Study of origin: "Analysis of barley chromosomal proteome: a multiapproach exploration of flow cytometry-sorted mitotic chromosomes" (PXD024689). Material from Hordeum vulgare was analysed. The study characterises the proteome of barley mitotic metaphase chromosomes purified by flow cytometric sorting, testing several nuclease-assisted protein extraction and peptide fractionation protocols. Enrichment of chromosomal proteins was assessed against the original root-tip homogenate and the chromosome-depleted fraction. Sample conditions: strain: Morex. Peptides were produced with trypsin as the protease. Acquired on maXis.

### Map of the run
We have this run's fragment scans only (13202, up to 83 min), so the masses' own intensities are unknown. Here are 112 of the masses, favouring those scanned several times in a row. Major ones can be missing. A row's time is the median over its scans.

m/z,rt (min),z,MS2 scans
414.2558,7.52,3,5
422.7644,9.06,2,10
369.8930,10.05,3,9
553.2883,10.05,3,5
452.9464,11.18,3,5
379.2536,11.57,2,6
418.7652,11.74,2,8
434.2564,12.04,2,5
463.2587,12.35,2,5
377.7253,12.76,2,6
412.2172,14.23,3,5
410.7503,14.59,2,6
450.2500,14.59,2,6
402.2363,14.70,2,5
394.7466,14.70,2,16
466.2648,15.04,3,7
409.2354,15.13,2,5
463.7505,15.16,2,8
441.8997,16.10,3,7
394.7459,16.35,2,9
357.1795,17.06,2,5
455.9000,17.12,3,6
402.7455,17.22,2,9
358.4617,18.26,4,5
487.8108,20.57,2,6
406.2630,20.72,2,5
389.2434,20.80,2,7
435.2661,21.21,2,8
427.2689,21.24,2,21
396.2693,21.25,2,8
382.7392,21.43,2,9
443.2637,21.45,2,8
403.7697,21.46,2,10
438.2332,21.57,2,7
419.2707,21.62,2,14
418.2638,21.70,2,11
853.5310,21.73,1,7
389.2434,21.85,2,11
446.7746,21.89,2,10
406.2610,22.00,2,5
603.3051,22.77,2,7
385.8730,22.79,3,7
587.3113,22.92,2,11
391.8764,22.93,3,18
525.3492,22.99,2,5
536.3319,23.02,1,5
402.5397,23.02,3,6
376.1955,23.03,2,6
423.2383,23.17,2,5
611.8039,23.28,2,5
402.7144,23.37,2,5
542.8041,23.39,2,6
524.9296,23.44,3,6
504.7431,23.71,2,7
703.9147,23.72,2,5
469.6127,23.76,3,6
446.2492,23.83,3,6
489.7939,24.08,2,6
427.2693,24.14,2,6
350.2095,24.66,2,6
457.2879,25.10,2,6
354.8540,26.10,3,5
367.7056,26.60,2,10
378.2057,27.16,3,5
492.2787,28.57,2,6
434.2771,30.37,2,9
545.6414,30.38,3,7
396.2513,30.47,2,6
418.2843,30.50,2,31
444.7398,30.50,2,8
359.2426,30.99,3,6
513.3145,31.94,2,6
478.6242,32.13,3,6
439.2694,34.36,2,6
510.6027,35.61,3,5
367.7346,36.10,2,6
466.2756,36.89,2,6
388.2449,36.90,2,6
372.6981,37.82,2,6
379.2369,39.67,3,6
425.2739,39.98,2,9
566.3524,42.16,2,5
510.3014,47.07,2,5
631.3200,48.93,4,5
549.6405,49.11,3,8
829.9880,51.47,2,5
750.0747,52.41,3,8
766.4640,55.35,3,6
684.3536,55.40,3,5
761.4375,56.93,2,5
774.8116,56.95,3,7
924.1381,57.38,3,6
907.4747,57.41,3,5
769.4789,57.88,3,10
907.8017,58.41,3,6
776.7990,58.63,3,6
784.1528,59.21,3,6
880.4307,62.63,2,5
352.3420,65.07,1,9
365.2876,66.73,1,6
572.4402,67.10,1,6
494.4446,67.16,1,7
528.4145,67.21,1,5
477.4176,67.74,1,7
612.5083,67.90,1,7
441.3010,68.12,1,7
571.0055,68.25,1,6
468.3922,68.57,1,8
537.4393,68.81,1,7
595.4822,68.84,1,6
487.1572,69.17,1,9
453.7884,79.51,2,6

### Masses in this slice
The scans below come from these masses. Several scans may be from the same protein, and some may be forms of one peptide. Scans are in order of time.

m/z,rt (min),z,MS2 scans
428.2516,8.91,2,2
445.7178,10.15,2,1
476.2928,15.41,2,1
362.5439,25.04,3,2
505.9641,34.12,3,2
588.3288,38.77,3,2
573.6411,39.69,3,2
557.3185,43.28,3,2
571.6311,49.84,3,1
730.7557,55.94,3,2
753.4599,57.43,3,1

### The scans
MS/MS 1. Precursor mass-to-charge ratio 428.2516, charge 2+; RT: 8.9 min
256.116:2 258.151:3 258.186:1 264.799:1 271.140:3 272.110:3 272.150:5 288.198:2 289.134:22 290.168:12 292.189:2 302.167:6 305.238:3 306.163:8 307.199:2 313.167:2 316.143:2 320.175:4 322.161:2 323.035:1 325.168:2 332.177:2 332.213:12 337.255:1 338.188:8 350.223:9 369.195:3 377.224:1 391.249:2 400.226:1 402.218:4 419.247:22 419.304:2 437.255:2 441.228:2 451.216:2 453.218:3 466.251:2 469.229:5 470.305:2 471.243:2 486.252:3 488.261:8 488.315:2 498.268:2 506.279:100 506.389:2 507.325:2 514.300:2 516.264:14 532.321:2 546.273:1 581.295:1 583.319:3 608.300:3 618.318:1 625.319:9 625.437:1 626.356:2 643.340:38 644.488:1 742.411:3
Ions assigned: 289.134 y2-NH3; 306.163 y2; 313.167 y5-H2O²⁺; 320.175 internal HSI-H2O; 332.213 b3-H2O; 338.188 internal HSI; 350.223 b3; 402.218 y3-NH3; 419.247 y3; 437.255 b4; 469.229 internal HSIM; 506.279 y4; 643.340 y5; 742.411 y6
Likeliest peptide: LVHSIMR
Est. probability: 99%
Lower-ranked matches: none
Source protein: S1 motif domain-containing protein (LOC123448881, A0A8I7B7A8)

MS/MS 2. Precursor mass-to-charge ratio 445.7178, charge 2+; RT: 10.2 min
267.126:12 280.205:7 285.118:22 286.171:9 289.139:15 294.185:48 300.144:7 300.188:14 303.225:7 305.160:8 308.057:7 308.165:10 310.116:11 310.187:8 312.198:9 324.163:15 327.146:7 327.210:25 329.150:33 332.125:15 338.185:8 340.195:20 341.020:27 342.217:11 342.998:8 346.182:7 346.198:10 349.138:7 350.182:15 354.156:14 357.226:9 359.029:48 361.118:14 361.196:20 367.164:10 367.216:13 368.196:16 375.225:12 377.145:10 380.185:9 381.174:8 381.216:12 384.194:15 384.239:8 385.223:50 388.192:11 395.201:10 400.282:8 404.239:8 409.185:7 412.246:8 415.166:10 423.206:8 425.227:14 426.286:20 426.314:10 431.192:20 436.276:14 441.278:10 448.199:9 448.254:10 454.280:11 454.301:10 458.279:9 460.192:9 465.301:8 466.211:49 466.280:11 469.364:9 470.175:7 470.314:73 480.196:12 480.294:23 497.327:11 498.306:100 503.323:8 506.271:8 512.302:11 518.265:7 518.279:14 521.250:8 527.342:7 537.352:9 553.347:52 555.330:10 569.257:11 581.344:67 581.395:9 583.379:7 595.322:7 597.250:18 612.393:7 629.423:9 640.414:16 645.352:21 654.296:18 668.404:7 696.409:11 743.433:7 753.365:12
Ions assigned: 294.185 y2; 425.227 y3; 448.199 b5-H2O; 466.211 b5; 569.257 a6; 597.250 b6; 654.296 y6; 753.365 y7
Likeliest peptide: HVGGDMFK
Est. probability: 90%
Lower-ranked matches: none
Source protein: Predicted protein (LOC123404537, F2DMH0)

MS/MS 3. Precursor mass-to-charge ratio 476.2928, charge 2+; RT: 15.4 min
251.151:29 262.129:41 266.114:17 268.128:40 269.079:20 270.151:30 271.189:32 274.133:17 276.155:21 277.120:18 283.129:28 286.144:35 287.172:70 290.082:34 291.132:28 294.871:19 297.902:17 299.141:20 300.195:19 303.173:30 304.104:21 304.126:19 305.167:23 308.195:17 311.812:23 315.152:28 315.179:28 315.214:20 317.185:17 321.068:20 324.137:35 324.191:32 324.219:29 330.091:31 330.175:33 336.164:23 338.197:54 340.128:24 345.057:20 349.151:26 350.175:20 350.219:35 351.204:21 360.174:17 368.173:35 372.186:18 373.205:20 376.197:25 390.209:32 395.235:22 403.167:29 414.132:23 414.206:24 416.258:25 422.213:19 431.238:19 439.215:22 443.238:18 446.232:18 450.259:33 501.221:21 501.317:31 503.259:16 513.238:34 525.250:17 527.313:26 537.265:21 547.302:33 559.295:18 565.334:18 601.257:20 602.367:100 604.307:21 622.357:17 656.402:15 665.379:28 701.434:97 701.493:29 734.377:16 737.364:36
Ions assigned: none
Likeliest peptide: unknown

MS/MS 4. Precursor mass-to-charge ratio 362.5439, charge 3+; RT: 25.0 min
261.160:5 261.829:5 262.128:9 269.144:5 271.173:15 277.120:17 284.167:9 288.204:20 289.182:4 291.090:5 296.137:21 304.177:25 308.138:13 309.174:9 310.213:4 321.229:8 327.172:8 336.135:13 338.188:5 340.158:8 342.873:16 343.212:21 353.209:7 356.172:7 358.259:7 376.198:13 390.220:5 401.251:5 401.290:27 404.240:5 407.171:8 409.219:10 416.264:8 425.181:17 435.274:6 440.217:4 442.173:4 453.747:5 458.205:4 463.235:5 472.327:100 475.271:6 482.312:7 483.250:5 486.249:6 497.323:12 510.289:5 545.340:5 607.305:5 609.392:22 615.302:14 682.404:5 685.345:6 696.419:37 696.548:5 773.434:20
Ions assigned: 261.160 b2; 288.204 y2; 296.137 internal SHA; 401.290 y3; 409.219 internal SHAI; 425.181 internal ESHA; 435.274 internal HAIL; 472.327 y4; 609.392 y5; 696.419 y6
Likeliest peptide: LFESHAILR
Est. probability: 99%
Lower-ranked matches: none
Source protein: Glutathione transferase (LOC123395290, M0VB20)

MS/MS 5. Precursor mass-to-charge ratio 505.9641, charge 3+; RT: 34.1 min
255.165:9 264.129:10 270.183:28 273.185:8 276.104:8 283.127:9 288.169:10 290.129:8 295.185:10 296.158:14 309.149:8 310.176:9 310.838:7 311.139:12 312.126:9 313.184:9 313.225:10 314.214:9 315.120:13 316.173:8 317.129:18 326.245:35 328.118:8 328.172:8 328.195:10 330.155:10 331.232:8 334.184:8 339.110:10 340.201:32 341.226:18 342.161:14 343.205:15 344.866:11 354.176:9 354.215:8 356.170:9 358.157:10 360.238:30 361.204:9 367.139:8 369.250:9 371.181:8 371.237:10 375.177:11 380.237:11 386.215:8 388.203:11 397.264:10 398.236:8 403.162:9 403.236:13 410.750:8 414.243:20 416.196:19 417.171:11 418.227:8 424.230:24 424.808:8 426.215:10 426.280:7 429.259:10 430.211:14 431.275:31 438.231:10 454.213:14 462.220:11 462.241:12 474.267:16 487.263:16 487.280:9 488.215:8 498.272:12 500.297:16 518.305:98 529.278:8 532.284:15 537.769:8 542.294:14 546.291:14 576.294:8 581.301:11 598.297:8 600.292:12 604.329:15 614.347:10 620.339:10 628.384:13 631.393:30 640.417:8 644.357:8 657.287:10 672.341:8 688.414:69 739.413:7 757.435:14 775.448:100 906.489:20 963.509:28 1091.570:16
Ions assigned: 270.183 internal IVG; 276.104 internal GMS; 317.129 internal GAGM; 326.245 b3; 360.238 y3; 431.275 y4; 500.297 y5-H2O; 518.305 y5; 546.291 y12²⁺; 631.393 y6; 688.414 y7; 757.435 y8-H2O; 775.448 y8; 906.489 y9; 963.509 y10; 1091.570 y12
Likeliest peptide: VIIVGAGMSGISAGKR
Est. probability: 99%
Lower-ranked matches: none
Source protein: Predicted protein (LOC123409725, F2DTW7)

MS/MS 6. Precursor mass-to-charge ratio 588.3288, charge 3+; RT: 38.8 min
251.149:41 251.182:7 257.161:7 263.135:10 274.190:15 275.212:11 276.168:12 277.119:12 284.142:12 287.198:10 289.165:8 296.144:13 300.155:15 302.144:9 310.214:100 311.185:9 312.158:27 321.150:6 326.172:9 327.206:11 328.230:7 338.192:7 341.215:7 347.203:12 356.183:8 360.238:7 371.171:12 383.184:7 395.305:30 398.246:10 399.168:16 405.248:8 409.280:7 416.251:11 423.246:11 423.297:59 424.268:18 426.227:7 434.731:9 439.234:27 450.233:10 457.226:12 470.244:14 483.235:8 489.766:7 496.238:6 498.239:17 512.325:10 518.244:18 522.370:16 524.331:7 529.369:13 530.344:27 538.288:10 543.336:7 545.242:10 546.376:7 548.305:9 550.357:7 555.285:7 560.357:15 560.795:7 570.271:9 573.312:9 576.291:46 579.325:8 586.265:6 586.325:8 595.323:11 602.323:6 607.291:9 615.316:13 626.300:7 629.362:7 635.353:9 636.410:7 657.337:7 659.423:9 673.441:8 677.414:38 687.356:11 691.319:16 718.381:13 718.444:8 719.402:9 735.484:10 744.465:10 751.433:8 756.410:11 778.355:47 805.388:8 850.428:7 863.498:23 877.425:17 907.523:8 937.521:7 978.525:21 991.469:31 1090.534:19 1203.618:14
Ions assigned: 251.149 b2; 276.168 y2; 310.214 internal PLV; 327.206 internal IVN; 423.297 internal PLVI; 439.234 y3; 496.238 y8²⁺; 522.370 internal PLVIV; 560.357 b5; 576.291 y4; 602.323 y10²⁺; 636.410 internal PLVIVN; 673.441 b6; 691.319 y5; 778.355 y6; 877.425 y7; 991.469 y8; 1090.534 y9; 1203.618 y10
Likeliest peptide: LHPLVIVNVSDHYTR
Est. probability: 99%
Lower-ranked matches: none
Source protein: COP9 signalosome complex subunit 6 (LOC123409568, A0A8I6YUS4)

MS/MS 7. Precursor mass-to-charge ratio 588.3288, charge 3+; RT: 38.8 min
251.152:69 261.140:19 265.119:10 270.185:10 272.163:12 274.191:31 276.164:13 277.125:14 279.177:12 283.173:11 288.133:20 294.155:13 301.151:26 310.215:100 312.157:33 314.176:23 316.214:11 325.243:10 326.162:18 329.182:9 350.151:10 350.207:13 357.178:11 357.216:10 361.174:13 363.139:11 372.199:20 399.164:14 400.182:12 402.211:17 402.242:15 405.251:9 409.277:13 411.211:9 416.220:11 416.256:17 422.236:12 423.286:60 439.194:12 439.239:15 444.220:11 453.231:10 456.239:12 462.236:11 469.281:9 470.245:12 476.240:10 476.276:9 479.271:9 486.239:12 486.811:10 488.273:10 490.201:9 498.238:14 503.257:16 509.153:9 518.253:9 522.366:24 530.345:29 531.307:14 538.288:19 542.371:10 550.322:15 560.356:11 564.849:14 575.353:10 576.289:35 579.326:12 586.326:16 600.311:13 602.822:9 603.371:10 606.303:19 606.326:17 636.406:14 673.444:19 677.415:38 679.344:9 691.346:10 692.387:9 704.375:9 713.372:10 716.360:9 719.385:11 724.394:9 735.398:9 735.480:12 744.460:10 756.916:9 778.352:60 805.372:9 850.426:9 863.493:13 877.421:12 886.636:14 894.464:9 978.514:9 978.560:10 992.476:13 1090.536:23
Same precursor as scan 6 and at about the same time. Shared peaks include scan 6's b2, b5, b6, y4, y6, y7 and y9.
Ions assigned: 251.152 b2; 560.356 b5; 576.289 y4; 673.444 b6; 735.398 b13-H2O²⁺; 756.916 y13²⁺; 778.352 y6; 877.421 y7; 1090.536 y9
Likeliest peptide: LHPLVIVNVSDHYTR
Est. probability: 99%
Lower-ranked matches: none
Source protein: COP9 signalosome complex subunit 6 (LOC123409568, A0A8I6YUS4)

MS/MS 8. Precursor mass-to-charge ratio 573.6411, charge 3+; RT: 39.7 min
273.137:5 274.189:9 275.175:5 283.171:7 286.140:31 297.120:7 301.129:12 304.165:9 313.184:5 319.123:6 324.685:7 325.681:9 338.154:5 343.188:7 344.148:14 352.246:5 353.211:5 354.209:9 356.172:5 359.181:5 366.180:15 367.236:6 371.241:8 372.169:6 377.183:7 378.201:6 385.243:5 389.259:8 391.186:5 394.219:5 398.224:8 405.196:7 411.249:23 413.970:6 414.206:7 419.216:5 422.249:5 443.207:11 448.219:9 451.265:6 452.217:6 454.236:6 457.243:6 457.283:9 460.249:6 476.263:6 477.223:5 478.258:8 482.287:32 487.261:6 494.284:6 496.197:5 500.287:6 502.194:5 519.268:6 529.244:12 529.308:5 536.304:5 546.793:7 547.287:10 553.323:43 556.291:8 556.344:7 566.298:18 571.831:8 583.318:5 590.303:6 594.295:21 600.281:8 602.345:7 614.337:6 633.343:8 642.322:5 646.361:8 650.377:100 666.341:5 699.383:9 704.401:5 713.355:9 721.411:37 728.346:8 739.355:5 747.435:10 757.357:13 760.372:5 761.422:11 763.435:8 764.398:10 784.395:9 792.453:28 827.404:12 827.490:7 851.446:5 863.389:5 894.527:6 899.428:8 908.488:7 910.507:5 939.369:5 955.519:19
Ions assigned: 274.189 y2; 286.140 b3; 344.148 internal DLD; 366.180 internal DLH; 372.169 internal HYA; 394.219 y3-NH3; 411.249 y3; 443.207 internal HYAA; 476.263 internal PAAHV; 478.258 y9²⁺; 482.287 y4; 529.244 internal DLHY; 546.793 y10²⁺; 553.323 y5; 633.343 y6-NH3; 650.377 y6; 721.411 y7; 764.398 b7; 792.453 y8; 955.519 y9
Likeliest peptide: GLDLDLHYAAPAAHVR
Est. probability: 99%
Lower-ranked matches: none
Source protein: Glycosyltransferase (LOC123410017, A0A8I6YTN0)

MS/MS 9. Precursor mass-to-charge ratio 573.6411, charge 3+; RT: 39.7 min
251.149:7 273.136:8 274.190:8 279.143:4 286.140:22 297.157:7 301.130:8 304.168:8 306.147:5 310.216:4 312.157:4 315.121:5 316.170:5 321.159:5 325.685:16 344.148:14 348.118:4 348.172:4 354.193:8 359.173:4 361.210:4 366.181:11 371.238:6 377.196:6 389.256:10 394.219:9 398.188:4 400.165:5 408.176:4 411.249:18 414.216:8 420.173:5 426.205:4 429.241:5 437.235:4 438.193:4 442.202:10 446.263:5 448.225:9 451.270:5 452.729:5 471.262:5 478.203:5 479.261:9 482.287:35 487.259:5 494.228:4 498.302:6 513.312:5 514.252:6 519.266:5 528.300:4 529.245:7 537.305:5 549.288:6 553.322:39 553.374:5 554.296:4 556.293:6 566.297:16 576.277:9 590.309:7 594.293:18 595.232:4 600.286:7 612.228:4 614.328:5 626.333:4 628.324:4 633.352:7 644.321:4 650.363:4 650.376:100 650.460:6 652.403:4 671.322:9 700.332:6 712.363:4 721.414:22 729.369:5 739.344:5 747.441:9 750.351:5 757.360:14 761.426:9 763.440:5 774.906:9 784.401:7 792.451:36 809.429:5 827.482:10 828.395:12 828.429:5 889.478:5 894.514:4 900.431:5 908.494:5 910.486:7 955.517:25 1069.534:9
Same precursor as scan 8 and at about the same time. Shared peaks include that scan's y2, y3, y4, y5, y6, y7, y8 and y9.
Ions assigned: 251.149 internal LH; 273.136 internal HY-CO; 274.190 y2; 286.140 b3; 301.130 internal HY; 306.147 internal YAA; 344.148 internal DLD; 361.210 y7²⁺; 366.181 internal DLH; 377.196 internal PAAH; 394.219 y3-NH3; 411.249 y3; 414.216 internal LHY; 479.261 internal LDLH; 482.287 y4; 514.252 b5; 529.245 internal DLHY; 553.322 y5; 633.352 y6-NH3; 650.376 y6; 721.414 y7; 774.906 y14²⁺; 792.451 y8; 955.517 y9; 1069.534 b10
Likeliest peptide: GLDLDLHYAAPAAHVR
Est. probability: 99%
Lower-ranked matches: none
Source protein: Glycosyltransferase (LOC123410017, A0A8I6YTN0)

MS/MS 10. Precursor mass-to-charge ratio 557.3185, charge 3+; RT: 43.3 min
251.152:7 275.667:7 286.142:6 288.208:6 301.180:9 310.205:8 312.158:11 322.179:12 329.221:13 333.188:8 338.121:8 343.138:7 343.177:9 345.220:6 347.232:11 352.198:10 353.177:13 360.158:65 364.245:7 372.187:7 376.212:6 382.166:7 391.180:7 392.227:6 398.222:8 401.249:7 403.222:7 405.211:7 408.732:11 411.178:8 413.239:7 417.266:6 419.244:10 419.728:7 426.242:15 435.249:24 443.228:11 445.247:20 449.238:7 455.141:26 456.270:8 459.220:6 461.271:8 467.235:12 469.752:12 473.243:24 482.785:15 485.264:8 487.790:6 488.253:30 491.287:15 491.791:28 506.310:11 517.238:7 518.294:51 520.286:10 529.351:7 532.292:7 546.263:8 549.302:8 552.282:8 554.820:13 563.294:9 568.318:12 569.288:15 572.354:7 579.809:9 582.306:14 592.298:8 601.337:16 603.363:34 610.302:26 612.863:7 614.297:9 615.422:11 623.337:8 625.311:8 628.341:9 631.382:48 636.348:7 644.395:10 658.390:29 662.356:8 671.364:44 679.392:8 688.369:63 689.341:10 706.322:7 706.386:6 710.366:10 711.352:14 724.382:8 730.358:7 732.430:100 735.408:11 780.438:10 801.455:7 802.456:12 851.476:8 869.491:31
Ions assigned: 329.221 b3; 347.232 y3; 352.198 internal LHT; 360.158 internal PFD; 372.187 internal IGNS; 392.227 b7-H2O²⁺; 426.242 y8-H2O²⁺; 435.249 y8²⁺; 461.271 y4; 473.243 internal PFDL; 482.785 y9-H2O²⁺; 488.253 internal KPFD; 491.791 y9²⁺; 518.294 y5; 520.286 b9²⁺; 549.302 y10²⁺; 568.318 b10-NH3²⁺; 610.302 internal PFDLH; 631.382 y6; 662.356 b12²⁺; 671.364 y12²⁺; 688.369 b6; 711.352 internal PFDLHT; 732.430 y7; 735.408 y13²⁺; 801.455 b7; 851.476 y8-H2O; 869.491 y8
Likeliest peptide: SLKPFDLHTIGNSIK
Est. probability: 99%
Lower-ranked matches: none
Source protein: pyruvate dehydrogenase (acetyl-transferring) (LOC123395946, F2CZ32)

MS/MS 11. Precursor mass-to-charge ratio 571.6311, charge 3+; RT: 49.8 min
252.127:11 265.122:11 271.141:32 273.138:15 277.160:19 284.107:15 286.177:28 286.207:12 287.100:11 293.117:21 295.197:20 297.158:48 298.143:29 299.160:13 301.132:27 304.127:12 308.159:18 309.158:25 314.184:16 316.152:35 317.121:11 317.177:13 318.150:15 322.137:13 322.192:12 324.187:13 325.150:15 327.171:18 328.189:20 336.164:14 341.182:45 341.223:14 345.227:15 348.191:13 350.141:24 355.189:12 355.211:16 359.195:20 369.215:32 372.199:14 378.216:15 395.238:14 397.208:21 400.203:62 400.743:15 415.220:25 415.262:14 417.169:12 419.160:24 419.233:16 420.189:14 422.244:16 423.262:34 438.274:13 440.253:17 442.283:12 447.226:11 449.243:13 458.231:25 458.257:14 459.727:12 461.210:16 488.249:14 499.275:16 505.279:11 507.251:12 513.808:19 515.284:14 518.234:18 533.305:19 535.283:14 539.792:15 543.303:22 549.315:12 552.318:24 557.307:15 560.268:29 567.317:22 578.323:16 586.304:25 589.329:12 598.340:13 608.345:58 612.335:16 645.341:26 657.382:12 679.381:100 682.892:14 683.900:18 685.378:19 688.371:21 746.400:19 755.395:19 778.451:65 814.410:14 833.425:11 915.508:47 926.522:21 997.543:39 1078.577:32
Ions assigned: 286.177 internal SVV; 298.143 internal ESV-H2O; 316.152 internal ESV; 322.137 a3; 350.141 b3; 400.203 internal VYH; 415.220 internal ESVV; 419.160 b4-H2O; 420.189 internal AGQY; 423.262 y3; 449.243 internal SVVY; 458.257 y8²⁺; 518.234 b5-H2O; 539.792 y9²⁺; 589.329 y10²⁺; 608.345 y5; 679.381 y6; 778.451 y7; 915.508 y8; 1078.577 y9
Likeliest peptide: GYESVVYHVAGQYLK
Est. probability: 99%
Lower-ranked matches: none
Source protein: Predicted protein (LOC123409725, F2DTW7)
Likely co-fragmented peptide: FLASISVPGYIEKYK [z=3] - 419.233 b4; 438.274 y3; 567.317 y4; 997.543 y8

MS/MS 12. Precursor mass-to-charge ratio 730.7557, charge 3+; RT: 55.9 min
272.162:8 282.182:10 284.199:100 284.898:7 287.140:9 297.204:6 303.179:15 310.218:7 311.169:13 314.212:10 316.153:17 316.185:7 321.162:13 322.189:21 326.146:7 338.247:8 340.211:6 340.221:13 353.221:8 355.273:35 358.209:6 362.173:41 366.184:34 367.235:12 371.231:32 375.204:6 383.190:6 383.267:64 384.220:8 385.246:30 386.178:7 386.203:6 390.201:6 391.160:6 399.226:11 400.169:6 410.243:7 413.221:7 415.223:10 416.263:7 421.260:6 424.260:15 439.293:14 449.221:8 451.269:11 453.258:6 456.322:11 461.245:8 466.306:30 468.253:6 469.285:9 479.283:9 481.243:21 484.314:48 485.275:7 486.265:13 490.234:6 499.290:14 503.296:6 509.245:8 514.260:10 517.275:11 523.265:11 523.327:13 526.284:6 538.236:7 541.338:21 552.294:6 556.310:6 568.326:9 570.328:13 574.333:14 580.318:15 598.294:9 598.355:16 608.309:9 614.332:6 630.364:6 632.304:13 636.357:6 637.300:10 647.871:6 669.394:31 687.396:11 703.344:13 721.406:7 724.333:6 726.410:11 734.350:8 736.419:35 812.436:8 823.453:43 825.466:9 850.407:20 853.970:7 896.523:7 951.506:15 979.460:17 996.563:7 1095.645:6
Ions assigned: 272.162 internal AVT; 284.199 b3; 303.179 y3; 322.189 internal AHL; 355.273 a4; 371.231 internal IVTG; 383.267 b4; 385.246 internal AIVT; 416.263 y4; 456.322 a5; 466.306 b5-H2O; 484.314 b5; 486.265 y5-NH3; 503.296 y5; 523.327 b6-H2O; 541.338 b6; 574.333 y6; 598.355 b7; 636.357 y22³⁺; 647.871 y14²⁺; 669.394 b8; 726.410 b9; 825.466 y19²⁺; 853.970 y20²⁺; 896.523 b11; 996.563 y10
Likeliest peptide: VAIVTGGAGGIGAAVTAHLASLGAR
Est. probability: 99%
Lower-ranked matches: none
Source protein: Predicted protein (LOC123410249, F2CT31)

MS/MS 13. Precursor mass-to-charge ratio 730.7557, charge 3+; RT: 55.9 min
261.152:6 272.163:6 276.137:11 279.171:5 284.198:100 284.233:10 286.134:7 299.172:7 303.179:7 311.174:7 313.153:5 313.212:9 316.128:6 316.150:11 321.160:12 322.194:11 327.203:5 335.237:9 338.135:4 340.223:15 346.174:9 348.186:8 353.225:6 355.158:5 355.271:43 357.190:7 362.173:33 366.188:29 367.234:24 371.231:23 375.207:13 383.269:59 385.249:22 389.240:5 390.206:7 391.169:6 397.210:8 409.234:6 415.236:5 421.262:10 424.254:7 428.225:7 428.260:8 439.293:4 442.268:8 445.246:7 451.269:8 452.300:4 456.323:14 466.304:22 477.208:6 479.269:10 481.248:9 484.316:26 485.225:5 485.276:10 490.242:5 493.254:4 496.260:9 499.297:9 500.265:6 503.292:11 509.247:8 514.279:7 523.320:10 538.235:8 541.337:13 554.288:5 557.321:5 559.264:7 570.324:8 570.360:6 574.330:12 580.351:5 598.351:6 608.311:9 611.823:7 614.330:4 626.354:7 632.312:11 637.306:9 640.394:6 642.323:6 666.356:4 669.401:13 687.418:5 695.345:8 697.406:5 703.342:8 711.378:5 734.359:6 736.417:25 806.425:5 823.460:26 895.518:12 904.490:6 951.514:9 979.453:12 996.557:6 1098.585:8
The same precursor as scan 12 and at about the same time. The peaks in common include that scan's b5, b6, b7, b8, y3, y5, y6 and y10.
Ions assigned: 272.163 internal AVT; 284.198 b3; 299.172 internal AGGI; 303.179 y3; 355.271 a4; 371.231 internal IVTG; 383.269 b4; 385.249 internal AIVT; 456.323 a5; 466.304 b5-H2O; 484.316 b5; 485.276 y5-H2O; 503.292 y5; 523.320 b6-H2O; 541.337 b6; 570.360 a7; 574.330 y6; 580.351 b7-H2O; 598.351 b7; 669.401 b8; 687.418 y7; 895.518 y9; 904.490 y21²⁺; 996.557 y10
Likeliest peptide: VAIVTGGAGGIGAAVTAHLASLGAR
Est. probability: 99%
Lower-ranked matches: none
Source protein: Predicted protein (LOC123410249, F2CT31)

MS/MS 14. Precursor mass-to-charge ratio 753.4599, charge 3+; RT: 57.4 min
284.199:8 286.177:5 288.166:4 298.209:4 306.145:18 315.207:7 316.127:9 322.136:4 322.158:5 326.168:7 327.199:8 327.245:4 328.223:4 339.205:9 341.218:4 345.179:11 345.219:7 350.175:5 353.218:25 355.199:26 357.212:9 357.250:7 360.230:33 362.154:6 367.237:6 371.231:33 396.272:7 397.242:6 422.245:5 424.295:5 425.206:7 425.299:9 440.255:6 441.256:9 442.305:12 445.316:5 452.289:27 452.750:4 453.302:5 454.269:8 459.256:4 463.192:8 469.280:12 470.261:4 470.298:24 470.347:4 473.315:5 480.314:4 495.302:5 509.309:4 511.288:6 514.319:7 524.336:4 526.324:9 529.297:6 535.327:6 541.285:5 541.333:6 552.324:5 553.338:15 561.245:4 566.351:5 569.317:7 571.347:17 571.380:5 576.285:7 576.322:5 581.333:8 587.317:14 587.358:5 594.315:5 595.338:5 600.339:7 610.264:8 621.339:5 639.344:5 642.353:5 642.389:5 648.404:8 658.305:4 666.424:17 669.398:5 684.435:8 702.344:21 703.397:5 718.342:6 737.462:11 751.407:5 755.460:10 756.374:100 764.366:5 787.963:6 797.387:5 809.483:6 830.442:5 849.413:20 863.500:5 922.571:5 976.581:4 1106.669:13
Ions assigned: 284.199 b3; 286.177 internal TIA; 328.223 internal TLL; 345.179 internal GSVT; 353.218 b4-H2O; 357.212 internal LGSV; 357.250 y3; 367.237 internal GVLP; 371.231 b4; 442.305 a5; 452.289 b5-H2O; 453.302 y4-NH3; 470.298 b5; 553.338 b6-H2O; 571.347 b6; 571.380 y5; 666.424 b7-H2O; 684.435 b7; 737.462 b8-H2O; 755.460 b8; 787.963 y16²⁺; 809.483 y7; 922.571 y8; 1106.669 y10
Likeliest peptide: LLGSVTIAAGGVLPSIHTTLLPK
Est. probability: 99%
Lower-ranked matches: none
Source protein: Histone H2A (LOC123407816, F2EEP4)

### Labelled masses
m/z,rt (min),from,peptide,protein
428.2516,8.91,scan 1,LVHSIMR,S1 motif domain-containing protein (A0A8I7B7A8)
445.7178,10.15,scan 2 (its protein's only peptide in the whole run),HVGGDMFK,Predicted protein (F2DMH0) (rests on one peptide)
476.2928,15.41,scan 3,unknown,-
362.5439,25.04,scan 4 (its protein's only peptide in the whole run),LFESHAILR,Glutathione transferase (M0VB20) (rests on one peptide)
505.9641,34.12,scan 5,VIIVGAGMSGISAGKR,Predicted protein (F2DTW7)
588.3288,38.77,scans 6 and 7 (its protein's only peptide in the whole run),LHPLVIVNVSDHYTR,COP9 signalosome complex subunit 6 (A0A8I6YUS4) (rests on one peptide)
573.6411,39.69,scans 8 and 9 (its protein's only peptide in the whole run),GLDLDLHYAAPAAHVR,Glycosyltransferase (A0A8I6YTN0) (rests on one peptide)
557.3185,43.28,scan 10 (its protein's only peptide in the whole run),SLKPFDLHTIGNSIK,pyruvate dehydrogenase (acetyl-transferring) (F2CZ32) (rests on one peptide)
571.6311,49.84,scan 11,GYESVVYHVAGQYLK,Predicted protein (F2DTW7)
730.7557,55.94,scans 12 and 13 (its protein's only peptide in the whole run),VAIVTGGAGGIGAAVTAHLASLGAR,Predicted protein (F2CT31) (rests on one peptide)
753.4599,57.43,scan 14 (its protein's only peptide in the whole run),LLGSVTIAAGGVLPSIHTTLLPK,Histone H2A (F2EEP4) (rests on one peptide)

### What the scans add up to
- Scans 5 and 11: 2 peptides of Predicted protein (LOC123409725, F2DTW7). These scans cover residues 31-46 and 230-244 of its 498 residues.